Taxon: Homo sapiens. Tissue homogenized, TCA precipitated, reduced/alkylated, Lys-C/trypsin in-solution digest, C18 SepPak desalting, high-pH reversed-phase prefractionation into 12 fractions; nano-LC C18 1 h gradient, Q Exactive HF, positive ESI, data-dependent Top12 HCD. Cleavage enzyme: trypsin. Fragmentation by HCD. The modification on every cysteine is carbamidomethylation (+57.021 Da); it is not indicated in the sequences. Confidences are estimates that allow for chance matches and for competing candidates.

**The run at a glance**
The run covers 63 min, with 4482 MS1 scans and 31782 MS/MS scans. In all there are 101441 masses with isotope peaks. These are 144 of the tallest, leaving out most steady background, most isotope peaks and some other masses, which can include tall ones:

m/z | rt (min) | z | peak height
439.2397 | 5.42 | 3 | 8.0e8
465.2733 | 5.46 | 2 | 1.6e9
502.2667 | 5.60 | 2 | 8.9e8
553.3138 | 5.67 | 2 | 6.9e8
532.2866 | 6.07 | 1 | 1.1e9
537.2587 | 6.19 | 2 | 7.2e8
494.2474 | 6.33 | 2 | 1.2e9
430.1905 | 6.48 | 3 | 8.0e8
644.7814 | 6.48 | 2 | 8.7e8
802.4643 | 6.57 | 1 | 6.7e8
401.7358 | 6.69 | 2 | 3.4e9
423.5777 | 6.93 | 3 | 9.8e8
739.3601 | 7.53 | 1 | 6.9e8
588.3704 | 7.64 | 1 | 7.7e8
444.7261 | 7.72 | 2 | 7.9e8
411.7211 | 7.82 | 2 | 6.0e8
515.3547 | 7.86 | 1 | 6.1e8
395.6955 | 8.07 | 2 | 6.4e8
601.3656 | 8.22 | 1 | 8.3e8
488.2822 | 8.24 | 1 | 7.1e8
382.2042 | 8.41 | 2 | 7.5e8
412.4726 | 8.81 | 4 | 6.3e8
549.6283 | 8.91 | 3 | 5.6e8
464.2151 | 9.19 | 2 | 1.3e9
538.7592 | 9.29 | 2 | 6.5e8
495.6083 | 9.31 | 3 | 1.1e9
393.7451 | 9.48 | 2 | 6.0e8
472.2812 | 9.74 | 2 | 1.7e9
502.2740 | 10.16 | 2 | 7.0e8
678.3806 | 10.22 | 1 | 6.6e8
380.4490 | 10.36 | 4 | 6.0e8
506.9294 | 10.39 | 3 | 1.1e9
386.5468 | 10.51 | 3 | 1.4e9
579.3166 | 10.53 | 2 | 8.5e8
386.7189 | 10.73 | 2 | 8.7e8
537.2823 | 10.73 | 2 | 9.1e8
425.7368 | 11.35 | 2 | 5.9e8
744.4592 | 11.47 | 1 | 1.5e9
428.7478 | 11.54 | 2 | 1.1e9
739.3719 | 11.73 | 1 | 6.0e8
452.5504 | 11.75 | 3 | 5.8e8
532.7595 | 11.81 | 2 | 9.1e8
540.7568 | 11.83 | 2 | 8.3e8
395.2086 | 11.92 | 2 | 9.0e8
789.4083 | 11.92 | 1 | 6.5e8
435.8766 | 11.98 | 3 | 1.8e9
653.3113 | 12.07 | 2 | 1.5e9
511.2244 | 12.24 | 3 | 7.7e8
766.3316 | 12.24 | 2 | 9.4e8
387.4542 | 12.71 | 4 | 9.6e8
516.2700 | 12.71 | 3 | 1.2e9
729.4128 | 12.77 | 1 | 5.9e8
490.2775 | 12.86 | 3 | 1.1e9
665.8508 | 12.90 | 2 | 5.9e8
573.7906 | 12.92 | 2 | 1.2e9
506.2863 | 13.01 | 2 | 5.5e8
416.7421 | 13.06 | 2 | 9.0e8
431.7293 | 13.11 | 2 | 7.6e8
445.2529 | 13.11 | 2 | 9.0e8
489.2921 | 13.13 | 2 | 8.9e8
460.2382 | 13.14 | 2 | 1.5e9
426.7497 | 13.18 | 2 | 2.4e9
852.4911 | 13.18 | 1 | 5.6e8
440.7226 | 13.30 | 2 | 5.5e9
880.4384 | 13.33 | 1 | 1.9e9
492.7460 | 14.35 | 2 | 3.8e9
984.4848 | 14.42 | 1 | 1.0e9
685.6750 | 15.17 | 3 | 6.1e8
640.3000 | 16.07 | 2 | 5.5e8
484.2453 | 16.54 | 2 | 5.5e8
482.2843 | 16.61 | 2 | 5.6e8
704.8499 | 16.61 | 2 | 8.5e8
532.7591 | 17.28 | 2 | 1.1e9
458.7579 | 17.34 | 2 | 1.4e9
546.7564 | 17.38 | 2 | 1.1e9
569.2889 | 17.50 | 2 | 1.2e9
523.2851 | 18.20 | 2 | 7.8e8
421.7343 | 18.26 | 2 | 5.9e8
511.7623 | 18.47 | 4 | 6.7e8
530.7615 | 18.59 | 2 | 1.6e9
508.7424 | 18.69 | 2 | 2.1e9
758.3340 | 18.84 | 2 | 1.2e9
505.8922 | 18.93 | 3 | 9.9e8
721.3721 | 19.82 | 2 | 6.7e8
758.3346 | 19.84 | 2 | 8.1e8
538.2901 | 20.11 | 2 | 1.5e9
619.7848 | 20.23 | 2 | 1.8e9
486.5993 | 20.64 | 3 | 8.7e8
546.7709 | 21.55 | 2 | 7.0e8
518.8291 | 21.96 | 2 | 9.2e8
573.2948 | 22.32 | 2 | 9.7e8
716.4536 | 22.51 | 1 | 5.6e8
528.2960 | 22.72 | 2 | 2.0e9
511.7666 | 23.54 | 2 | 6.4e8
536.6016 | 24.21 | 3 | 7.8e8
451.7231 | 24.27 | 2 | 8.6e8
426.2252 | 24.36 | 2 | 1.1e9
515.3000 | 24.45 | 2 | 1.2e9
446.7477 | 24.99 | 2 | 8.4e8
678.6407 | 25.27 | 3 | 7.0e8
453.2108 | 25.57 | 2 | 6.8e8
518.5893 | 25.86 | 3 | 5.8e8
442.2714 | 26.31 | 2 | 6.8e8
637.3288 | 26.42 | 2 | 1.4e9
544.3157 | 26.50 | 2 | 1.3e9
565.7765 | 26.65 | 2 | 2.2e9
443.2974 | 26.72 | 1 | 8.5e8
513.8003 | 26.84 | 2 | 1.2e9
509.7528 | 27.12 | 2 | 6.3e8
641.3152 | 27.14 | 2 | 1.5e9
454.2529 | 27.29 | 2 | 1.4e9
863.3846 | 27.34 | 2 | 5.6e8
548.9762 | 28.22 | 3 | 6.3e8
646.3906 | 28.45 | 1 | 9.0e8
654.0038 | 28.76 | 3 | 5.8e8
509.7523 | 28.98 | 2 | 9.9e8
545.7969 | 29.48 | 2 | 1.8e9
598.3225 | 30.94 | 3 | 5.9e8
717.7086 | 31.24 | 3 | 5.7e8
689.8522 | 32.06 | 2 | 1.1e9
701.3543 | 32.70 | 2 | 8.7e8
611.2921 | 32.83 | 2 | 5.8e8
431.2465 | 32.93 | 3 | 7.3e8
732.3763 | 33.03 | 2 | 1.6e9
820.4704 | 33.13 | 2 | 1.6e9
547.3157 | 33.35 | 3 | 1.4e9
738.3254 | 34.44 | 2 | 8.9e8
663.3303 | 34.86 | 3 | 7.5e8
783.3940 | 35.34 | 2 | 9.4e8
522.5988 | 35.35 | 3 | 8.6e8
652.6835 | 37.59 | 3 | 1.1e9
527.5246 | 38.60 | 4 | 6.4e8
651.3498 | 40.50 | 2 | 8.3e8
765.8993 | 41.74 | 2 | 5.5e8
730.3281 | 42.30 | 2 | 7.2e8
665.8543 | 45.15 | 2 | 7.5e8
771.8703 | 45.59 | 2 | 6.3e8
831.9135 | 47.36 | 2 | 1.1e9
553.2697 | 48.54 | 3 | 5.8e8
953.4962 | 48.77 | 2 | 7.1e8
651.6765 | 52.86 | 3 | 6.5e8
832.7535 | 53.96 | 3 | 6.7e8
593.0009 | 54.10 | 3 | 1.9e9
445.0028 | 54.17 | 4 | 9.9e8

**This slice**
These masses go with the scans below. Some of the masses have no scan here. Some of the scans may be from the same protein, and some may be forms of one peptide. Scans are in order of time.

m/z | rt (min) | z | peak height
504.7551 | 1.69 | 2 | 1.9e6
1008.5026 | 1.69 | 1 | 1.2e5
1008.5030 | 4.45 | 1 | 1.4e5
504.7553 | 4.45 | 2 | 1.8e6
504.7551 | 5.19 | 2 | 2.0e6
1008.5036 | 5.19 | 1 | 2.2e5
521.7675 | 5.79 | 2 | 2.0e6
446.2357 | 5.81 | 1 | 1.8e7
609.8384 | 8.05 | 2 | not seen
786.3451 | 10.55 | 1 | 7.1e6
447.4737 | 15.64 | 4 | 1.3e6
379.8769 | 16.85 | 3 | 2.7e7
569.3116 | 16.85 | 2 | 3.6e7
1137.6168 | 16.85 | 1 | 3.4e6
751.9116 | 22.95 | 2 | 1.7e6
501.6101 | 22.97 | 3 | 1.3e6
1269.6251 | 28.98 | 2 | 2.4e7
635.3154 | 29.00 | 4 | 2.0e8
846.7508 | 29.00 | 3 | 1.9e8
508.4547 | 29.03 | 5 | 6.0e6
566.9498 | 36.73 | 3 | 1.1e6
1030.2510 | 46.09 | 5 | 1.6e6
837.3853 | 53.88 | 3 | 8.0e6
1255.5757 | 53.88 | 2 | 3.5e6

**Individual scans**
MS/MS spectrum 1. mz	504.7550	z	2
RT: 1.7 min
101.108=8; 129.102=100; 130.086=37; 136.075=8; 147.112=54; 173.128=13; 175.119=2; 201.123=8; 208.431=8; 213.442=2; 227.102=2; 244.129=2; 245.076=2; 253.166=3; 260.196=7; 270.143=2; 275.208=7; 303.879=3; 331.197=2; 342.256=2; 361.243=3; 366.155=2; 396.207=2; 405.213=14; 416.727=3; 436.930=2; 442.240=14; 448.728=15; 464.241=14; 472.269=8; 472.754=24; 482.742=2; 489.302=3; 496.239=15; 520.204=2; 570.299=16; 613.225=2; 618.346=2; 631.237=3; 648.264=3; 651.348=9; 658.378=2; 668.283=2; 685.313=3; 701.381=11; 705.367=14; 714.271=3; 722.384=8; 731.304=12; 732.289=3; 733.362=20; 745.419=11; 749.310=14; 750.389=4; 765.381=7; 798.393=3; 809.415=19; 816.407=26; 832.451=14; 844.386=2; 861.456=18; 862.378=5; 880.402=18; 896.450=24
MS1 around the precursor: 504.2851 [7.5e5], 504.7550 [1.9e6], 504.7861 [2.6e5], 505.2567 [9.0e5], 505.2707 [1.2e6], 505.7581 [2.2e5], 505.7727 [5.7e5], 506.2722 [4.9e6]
Likeliest peptide: KN[Deamidated]M[Oxidation]EQTIK, probability 99%
From: Myosin-6 (MYH6, P13533) (or a close relative)
Annotation: y1 (147.112), y2 (260.196), y3 (361.243), y4 (489.302), y5 (618.346), y6 (765.381), y7 (880.402), b2 (244.129), b4 (520.204), b5 (648.264), b6 (749.310), y1-18 (129.102), y1-17 (130.086), y4-17 (472.269), y6-64 (701.381), y7-64 (816.407), b2-17 (227.102), b5-17 (631.237), b6-64 (685.313), b6-18 (731.304), b6-17 (732.289), b6-18(2+) (366.155), b7-64 (798.393), b7-18 (844.386), a1 (101.108), precursor-64(2+) (472.754), precursor-17(2+) (496.239)

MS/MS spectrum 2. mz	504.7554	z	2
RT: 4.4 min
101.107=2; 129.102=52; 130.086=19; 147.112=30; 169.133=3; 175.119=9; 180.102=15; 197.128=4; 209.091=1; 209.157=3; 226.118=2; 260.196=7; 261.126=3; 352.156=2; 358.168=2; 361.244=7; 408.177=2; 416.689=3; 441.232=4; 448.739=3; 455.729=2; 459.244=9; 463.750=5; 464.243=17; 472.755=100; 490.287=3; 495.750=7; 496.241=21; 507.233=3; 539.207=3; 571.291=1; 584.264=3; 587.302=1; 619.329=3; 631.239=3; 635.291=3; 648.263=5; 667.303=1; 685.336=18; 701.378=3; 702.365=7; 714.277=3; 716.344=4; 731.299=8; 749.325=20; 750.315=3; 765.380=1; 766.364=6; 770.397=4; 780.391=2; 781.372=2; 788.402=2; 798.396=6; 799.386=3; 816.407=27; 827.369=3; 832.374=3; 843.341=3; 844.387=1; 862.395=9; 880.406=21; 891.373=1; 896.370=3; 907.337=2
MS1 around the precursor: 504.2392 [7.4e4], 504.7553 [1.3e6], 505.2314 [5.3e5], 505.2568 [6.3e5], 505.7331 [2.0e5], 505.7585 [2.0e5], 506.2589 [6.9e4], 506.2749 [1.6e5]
Same precursor as scan 1, but 3 min later. A modification may sit on another residue here, which would move the fragments between the two sites. Shared peaks include scan 1's b5, y1, y2, y3 and y7.
Likeliest peptide: KNM[Oxidation]EQ[Deamidated]TIK, probability 99%
From: Myosin-6 (MYH6, P13533) (or a close relative)
Annotation: y1 (147.112), y2 (260.196), y3 (361.244), y4 (490.287), y5 (619.329), y6 (766.364), y7 (880.406), b5 (648.263), b7 (862.395), y1-18 (129.102), y1-17 (130.086), y6-64 (702.365), y7-64 (816.407), b2-17 (226.118), b5-64 (584.264), b5-17 (631.239), b6-18 (731.299), b7-64 (798.396), b7-18 (844.387), a1 (101.107), precursor-64(2+) (472.755), precursor-18(2+) (495.750), precursor-17(2+) (496.241)

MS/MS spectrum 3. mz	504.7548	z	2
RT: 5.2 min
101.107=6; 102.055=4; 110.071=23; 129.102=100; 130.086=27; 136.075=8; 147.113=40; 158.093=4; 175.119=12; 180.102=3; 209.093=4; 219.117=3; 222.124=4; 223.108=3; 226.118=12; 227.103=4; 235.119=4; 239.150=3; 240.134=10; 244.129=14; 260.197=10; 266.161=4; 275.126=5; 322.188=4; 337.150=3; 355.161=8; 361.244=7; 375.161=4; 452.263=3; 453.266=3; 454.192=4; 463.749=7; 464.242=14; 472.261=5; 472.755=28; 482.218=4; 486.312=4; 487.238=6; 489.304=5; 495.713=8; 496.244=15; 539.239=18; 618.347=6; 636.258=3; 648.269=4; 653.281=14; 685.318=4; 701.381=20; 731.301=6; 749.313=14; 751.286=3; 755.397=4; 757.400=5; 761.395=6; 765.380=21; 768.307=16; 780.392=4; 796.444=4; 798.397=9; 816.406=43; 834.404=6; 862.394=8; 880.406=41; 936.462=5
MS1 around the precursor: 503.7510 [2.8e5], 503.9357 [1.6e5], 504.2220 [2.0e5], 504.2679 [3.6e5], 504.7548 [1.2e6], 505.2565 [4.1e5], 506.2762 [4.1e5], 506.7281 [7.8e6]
The same precursor as scan 1, but 3 min later. Shared peaks include scan 1's b6, y1, y2, y3, y4, y5, y6 and y7.
Likeliest peptide: KN[Deamidated]M[Oxidation]EQTIK, probability 99%
From: Myosin-6 (MYH6, P13533) (or a close relative)
Annotation: y1 (147.113), y2 (260.197), y3 (361.244), y4 (489.304), y5 (618.347), y6 (765.380), y7 (880.406), b2 (244.129), b5 (648.269), b6 (749.313), b6(2+) (375.161), b7 (862.394), y1-18 (129.102), y1-17 (130.086), y6-64 (701.381), y7-64 (816.406), b2-18 (226.118), b2-17 (227.103), b6-64 (685.318), b6-18 (731.301), b7-64 (798.397), a1 (101.107), a7 (834.404), precursor-64(2+) (472.755), precursor-17(2+) (496.244), imm(E) (102.055)

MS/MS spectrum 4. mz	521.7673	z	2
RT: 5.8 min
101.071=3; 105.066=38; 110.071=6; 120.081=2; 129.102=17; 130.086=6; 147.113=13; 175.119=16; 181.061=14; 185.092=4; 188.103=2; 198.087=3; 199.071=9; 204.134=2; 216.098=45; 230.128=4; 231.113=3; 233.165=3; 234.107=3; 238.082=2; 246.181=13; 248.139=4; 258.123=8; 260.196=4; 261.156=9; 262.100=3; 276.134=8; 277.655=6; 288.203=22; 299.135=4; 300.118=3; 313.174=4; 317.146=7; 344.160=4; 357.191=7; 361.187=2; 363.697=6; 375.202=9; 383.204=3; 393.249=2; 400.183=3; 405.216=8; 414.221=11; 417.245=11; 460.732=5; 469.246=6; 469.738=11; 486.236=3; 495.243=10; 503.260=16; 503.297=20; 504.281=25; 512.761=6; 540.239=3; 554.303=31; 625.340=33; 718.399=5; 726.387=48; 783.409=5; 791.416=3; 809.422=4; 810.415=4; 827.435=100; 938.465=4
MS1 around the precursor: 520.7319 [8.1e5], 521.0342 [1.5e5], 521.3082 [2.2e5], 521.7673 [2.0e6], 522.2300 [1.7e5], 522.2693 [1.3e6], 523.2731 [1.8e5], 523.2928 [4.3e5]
Likeliest peptide: SQTTAHELR, probability 99%
From: Phospholipase D1 (PLD1, Q13393)
Annotation: y1 (175.119), y2 (288.203), y3 (417.245), y4 (554.303), y4(2+) (277.655), y5 (625.340), y5(2+) (313.174), y6 (726.387), y6(2+) (363.697), y7 (827.435), y7(2+) (414.221), b2 (216.098), b3 (317.146), y7-18 (809.422), y7-17 (810.415), y7-18(2+) (405.216), y8-17 (938.465), y8-18(2+) (469.246), y8-17(2+) (469.738), b2-18 (198.087), b2-17 (199.071), b3-18 (299.135), b3-17 (300.118), b4-18 (400.183), a2 (188.103), precursor-18(2+) (512.761), imm(Q) (101.071), imm(H) (110.071)

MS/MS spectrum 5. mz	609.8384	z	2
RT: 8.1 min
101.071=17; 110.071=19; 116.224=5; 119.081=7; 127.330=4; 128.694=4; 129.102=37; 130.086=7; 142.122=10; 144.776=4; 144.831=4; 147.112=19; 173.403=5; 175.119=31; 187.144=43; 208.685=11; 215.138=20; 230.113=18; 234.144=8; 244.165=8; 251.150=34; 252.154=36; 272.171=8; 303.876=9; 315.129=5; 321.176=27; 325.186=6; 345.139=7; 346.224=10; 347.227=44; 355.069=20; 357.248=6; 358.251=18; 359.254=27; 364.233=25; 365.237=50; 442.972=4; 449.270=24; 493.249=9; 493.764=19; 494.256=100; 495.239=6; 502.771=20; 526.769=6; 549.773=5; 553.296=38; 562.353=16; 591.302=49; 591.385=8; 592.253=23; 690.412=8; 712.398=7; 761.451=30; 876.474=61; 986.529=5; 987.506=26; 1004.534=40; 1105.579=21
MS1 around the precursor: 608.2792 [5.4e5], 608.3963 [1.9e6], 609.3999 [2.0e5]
Likeliest peptide: ITQDAQLKSSK, probability 99%
From: Corticosteroid-binding globulin (SERPINA6, P08185)
Annotation: y1 (147.112), y2 (234.144), y3 (321.176), y4 (449.270), y5 (562.353), y6 (690.412), y7 (761.451), y8 (876.474), y9 (1004.534), y9(2+) (502.771), y10 (1105.579), y10(2+) (553.296), b2 (215.138), y1-18 (129.102), y1-17 (130.086), y9-18 (986.529), y9-17 (987.506), y9-18(2+) (493.764), y9-17(2+) (494.256), b3-18 (325.186), a2 (187.144), int(TQ) (230.113), int(QDA) (315.129), int(TQD) (345.139), imm(Q) (101.071)

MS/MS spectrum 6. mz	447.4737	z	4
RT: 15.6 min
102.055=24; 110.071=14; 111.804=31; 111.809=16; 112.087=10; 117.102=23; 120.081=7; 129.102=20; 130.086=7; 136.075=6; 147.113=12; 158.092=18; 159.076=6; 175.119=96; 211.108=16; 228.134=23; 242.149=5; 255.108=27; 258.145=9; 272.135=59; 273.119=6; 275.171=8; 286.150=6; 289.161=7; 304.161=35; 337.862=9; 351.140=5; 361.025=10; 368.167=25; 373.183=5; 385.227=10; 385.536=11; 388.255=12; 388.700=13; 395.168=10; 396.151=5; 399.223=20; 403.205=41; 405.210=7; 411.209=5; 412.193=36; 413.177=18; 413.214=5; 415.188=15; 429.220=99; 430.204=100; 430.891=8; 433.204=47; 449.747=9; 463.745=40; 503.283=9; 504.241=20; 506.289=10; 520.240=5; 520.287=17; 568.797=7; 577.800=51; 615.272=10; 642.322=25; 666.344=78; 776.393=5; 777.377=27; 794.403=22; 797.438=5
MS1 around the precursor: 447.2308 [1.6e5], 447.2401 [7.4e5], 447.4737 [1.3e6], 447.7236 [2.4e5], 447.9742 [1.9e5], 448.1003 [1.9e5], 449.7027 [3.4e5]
Likeliest peptide: FRKVQ[Deamidated]HELDEAEER, probability 90%
From: Myosin-6 (MYH6, P13533) (or a close relative)
Annotation: y1 (175.119), y2 (304.161), y3 (433.204), y4 (504.241), b6 (797.438), b6(2+) (399.223), b7(2+) (463.745), b8(2+) (520.287), b9(2+) (577.800), b9(3+) (385.536), b10(2+) (642.322), y1-17 (158.092), y2-18 (286.150), y3-18 (415.188), y5-18 (615.272), b9-18(2+) (568.797), int(Q[Deamidated]HE) (396.151), imm(E) (102.055), imm(H) (110.071), imm(R-17) (112.087), imm(F) (120.081)

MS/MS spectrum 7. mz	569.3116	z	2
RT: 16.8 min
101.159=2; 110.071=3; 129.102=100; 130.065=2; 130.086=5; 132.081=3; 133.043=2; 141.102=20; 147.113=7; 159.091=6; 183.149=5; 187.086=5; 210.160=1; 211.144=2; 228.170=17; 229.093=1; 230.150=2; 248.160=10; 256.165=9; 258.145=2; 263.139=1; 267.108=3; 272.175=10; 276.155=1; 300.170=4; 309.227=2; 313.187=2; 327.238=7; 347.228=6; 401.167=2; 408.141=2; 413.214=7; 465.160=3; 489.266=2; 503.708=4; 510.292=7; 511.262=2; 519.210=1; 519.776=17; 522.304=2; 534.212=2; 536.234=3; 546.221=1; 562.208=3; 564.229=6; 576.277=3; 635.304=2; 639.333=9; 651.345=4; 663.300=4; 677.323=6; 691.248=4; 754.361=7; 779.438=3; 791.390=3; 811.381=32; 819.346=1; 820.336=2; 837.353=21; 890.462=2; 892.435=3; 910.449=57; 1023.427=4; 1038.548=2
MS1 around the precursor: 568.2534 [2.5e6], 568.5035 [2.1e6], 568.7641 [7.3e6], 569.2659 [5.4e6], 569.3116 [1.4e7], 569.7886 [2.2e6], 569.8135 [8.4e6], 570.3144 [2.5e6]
Likeliest peptide: KQLEDYLTK, probability 90%
From: Phospholipase D1 (PLD1, Q13393)
Annotation: y1 (147.113), y2 (248.160), y5 (639.333), b7 (890.462), y1-18 (129.102), y1-17 (130.086), y2-18 (230.150)

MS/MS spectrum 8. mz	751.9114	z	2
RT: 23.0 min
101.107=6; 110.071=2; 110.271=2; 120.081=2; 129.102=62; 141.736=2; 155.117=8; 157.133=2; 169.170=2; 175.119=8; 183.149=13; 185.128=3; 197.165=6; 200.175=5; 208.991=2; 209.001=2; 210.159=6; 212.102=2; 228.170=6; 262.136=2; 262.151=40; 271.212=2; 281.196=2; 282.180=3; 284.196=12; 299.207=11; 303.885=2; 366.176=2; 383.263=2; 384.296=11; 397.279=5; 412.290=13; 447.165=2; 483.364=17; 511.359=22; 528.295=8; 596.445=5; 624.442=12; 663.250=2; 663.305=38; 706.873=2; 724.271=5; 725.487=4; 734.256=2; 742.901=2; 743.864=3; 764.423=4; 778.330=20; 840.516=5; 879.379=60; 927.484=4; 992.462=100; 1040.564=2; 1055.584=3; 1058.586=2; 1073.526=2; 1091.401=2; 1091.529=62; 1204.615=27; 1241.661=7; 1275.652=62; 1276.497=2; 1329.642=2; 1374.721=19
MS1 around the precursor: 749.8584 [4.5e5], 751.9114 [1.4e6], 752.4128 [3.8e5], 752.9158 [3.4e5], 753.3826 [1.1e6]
Likeliest peptide: KVALVITDGQTDSR, probability 99%
From: Collagen alpha-1(XXVIII) chain (COL28A1, Q2UY09)
Annotation: y1 (175.119), y2 (262.151), y6 (663.305), y7 (778.330), y8 (879.379), y9 (992.462), y10 (1091.529), y11 (1204.615), y12 (1275.652), y13 (1374.721), b2 (228.170), b3 (299.207), b4 (412.290), b5 (511.359), b6 (624.442), b7 (725.487), b8 (840.516), b12 (1241.661), y10-18 (1073.526), b2-18 (210.159), b3-18 (281.196), b3-17 (282.180), a1 (101.107), a2 (200.175), a3 (271.212), a4 (384.296), a5 (483.364), a6 (596.445), precursor-18(2+) (742.901), int(AL-28) (157.133), int(AL) (185.128), int(VAL) (284.196), int(VALV) (383.263), int(ALVI) (397.279)

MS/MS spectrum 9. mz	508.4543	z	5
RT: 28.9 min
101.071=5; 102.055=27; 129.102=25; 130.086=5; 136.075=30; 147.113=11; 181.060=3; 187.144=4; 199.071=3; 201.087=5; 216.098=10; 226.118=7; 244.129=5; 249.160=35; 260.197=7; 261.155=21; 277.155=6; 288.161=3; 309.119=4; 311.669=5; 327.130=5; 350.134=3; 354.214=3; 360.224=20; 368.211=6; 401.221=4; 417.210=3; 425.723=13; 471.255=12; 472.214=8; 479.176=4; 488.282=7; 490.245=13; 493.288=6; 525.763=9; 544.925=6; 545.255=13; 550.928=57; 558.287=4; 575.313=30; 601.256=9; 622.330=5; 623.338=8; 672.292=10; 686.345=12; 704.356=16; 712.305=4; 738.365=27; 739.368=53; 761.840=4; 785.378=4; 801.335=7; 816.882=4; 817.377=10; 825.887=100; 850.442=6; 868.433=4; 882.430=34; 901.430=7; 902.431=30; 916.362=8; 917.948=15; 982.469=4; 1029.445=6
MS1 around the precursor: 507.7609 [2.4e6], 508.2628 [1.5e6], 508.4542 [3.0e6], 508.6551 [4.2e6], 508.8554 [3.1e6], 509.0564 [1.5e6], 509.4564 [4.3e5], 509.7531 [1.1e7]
Likeliest peptide: KVQHELDEAEERADIAESQVNK, probability 99%
From: Myosin-6 (MYH6, P13533) (or a close relative)
Annotation: y1 (147.113), y2 (261.155), y3 (360.224), y4 (488.282), y5 (575.313), y5(2+) (288.161), y6 (704.356), b4 (493.288), b5 (622.330), b5(2+) (311.669), b6(2+) (368.211), b7 (850.442), b7(2+) (425.723), b8(2+) (490.245), b9(2+) (525.763), b14(2+) (825.887), b14(3+) (550.928), b15(2+) (882.430), b16(2+) (917.948), b17(2+) (982.469), y1-18 (129.102), y1-17 (130.086), y2-17 (244.129), y4-17 (471.255), y5-17 (558.287), y6-18 (686.345), b7-17(2+) (417.210), b14-18(2+) (816.882), b14-17(2+) (817.377), int(EA) (201.087), int(SQ) (216.098), int(ERAD) (472.214), imm(Q) (101.071), imm(E) (102.055)

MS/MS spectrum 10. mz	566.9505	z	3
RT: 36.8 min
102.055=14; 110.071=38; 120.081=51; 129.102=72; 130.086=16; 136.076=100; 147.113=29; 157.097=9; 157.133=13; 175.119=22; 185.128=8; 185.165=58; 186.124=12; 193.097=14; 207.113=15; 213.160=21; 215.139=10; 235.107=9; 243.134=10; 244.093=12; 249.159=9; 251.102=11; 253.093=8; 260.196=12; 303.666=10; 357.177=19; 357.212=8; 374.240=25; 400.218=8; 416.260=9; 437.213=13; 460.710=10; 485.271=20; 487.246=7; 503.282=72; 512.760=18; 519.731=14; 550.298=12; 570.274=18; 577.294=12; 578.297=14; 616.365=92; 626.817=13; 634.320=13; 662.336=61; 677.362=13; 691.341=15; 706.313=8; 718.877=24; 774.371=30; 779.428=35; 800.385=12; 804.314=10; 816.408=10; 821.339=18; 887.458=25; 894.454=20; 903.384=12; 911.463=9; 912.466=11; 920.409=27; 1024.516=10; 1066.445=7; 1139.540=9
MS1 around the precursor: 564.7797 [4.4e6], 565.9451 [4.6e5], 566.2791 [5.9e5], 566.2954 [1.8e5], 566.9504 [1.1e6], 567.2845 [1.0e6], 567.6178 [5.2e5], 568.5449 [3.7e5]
Likeliest peptide: VGKDSFGNDYIENLK, probability 99%
From: Ribokinase (RBKS, Q9H477)
Annotation: y1 (147.113), y2 (260.196), y3 (374.240), y4 (503.282), y5 (616.365), y6 (779.428), y7 (894.454), y14(2+) (800.385), b2 (157.097), b4 (400.218), b5 (487.246), b6 (634.320), b7 (691.341), b9 (920.409), b9(2+) (460.710), y1-17 (130.086), y3-17 (357.212), y4-18 (485.271), b9-17 (903.384), b10-17 (1066.445), a2 (129.102), int(GK) (186.124), int(SF-28) (207.113), int(IE-28) (215.139), int(SF) (235.107), int(IE) (243.134), int(EN) (244.093), int(IEN) (357.177), imm(E) (102.055), imm(F) (120.081), imm(Y) (136.076)

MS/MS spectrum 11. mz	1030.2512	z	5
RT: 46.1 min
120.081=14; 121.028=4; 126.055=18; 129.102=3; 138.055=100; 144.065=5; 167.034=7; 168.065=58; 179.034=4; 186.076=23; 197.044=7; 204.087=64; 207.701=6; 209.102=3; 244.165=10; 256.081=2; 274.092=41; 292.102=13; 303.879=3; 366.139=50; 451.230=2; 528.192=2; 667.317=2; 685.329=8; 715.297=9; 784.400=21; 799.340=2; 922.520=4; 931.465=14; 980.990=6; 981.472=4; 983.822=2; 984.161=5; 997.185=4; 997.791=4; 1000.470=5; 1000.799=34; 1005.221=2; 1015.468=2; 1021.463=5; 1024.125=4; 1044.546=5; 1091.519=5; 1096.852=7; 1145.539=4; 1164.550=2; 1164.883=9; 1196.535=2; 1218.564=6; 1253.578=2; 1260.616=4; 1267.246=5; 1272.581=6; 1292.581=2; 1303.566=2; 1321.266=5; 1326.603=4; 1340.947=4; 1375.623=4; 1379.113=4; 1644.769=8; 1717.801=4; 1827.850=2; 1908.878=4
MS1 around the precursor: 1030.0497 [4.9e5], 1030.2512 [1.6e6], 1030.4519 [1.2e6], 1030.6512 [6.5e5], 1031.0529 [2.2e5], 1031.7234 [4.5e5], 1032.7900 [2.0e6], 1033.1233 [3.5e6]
Likeliest peptide: HAELSFVFLTDGVTGN[Glycan:HexNAc4Hex5Fuc1NeuAc1]DSLHESAHSMRK as its M+2 isotope, probability 90%
From: Collagen alpha-2(VI) chain (COL6A2, P12110)
Annotation: y19(2+) (1021.463), b2 (209.102), b4 (451.230), b6 (685.329), b7 (784.400), b8 (931.465), b9 (1044.546), b11 (1260.616), b25(2+) (1326.603), y1-18 (129.102), b6-18 (667.317), ox HexNAc fragment (138.055), ox HexNAc fragment (144.065), ox HexNAc-2H2O (168.065), ox HexNAc-H2O (186.076), ox HexNAc (204.087), ox NeuAc-H2O (274.092), ox NeuAc (292.102), ox HexHexNAc (366.139), ox Hex2HexNAc (528.192), Y1(3+) (1096.852), Y1+Fuc(3+) (1145.539), Y2(3+) (1164.550), Y3(3+) (1218.564), Y4(3+) (1272.581), Y1(2+) (1644.769), Y1+Fuc(2+) (1717.801), imm(F) (120.081), Y2(3+) 13C (1164.883)

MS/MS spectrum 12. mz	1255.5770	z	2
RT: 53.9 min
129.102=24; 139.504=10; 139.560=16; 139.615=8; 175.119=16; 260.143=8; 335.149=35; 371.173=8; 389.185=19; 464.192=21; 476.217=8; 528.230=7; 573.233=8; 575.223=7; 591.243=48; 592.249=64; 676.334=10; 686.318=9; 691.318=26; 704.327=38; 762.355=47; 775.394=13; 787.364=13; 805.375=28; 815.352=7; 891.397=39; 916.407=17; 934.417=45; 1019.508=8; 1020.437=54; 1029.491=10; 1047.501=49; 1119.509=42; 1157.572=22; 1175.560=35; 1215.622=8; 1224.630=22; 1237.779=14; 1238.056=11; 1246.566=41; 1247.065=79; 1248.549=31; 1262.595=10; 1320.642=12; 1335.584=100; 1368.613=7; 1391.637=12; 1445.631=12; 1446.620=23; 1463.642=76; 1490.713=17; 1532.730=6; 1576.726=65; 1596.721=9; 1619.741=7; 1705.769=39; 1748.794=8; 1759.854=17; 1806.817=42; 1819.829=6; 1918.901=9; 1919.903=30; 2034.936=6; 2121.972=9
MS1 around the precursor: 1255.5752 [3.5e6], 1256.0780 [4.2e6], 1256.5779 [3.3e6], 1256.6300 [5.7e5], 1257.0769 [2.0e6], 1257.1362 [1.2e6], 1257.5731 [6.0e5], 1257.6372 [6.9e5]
Likeliest peptide: KMESDLTQ[Deamidated]LQSEVEEAVQECR, probability 99%
From: Myosin-6 (MYH6, P13533)
Annotation: y1 (175.119), y2 (335.149), y3 (464.192), y4 (592.249), y5 (691.318), y6 (762.355), y7 (891.397), y8 (1020.437), y9 (1119.509), y10 (1248.549), y11 (1335.584), y12 (1463.642), y13 (1576.726), y14 (1705.769), y15 (1806.817), y16 (1919.903), y17 (2034.936), y18 (2121.972), b2 (260.143), b3 (389.185), b4 (476.217), b5 (591.243), b6 (704.327), b7 (805.375), b8 (934.417), b9 (1047.501), b10 (1175.560), b11 (1262.595), b12 (1391.637), b13 (1490.713), b14 (1619.741), b15 (1748.794), b16 (1819.829), b17 (1918.901), y4-17 (575.223), y12-18 (1445.631), y12-17 (1446.620), b3-18 (371.173), b5-18 (573.233), b6-18 (686.318), b7-18 (787.364), b8-18 (916.407), b9-18 (1029.491), a6 (676.334), a9 (1019.508), precursor-18(2+) (1246.566), precursor-17(2+) (1247.065)

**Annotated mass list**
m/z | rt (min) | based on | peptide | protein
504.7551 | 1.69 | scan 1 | KN[Deamidated]M[Oxidation]EQTIK | MYH6 (or a close relative)
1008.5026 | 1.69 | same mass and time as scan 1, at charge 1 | KN[Deamidated]M[Oxidation]EQTIK | MYH6 (or a close relative)
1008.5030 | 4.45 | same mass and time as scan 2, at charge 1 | KNM[Oxidation]EQ[Deamidated]TIK | MYH6 (or a close relative)
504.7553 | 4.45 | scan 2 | KNM[Oxidation]EQ[Deamidated]TIK | MYH6 (or a close relative)
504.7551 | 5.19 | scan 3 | KN[Deamidated]M[Oxidation]EQTIK | MYH6 (or a close relative)
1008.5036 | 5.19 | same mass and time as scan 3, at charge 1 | KN[Deamidated]M[Oxidation]EQTIK | MYH6 (or a close relative)
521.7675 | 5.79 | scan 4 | SQTTAHELR | PLD1
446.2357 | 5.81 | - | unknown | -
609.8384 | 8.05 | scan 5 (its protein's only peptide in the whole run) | ITQDAQLKSSK | SERPINA6 (rests on one peptide)
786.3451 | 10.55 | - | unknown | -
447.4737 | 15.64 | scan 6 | FRKVQ[Deamidated]HELDEAEER | MYH6 (or a close relative)
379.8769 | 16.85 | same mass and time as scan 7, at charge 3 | KQLEDYLTK | PLD1
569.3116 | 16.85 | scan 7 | KQLEDYLTK | PLD1
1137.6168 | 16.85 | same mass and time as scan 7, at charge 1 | KQLEDYLTK | PLD1
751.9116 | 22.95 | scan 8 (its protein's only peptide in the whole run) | KVALVITDGQTDSR | COL28A1 (rests on one peptide)
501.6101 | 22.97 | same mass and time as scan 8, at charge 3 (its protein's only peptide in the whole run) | KVALVITDGQTDSR | COL28A1 (rests on one peptide)
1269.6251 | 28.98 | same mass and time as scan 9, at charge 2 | KVQHELDEAEERADIAESQVNK | MYH6 (or a close relative)
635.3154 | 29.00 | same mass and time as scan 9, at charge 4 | KVQHELDEAEERADIAESQVNK | MYH6 (or a close relative)
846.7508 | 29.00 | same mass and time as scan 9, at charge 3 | KVQHELDEAEERADIAESQVNK | MYH6 (or a close relative)
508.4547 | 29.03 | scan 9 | KVQHELDEAEERADIAESQVNK | MYH6 (or a close relative)
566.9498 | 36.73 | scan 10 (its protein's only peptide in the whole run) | VGKDSFGNDYIENLK | RBKS (rests on one peptide)
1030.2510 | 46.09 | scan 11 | HAELSFVFLTDGVTGN[Glycan:HexNAc4Hex5Fuc1NeuAc1]DSLHESAHSMRK as its M+2 isotope | COL6A2
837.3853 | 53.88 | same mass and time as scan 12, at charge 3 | KMESDLTQ[Deamidated]LQSEVEEAVQECR | MYH6
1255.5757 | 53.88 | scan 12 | KMESDLTQ[Deamidated]LQSEVEEAVQECR | MYH6

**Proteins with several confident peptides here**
- Scans 1, 2, 3, 6, 9 and 12: 4 peptides of Myosin-6 (MYH6, P13533). These scans cover residues 1731-1751, 1786-1793 and 1898-1921 of its 1939 residues. 3 of the peptides could also come from a close relative.
- Scans 4 and 7: 2 peptides of Phospholipase D1 (PLD1, Q13393). These scans cover residues 181-189 and 723-731 of its 1074 residues.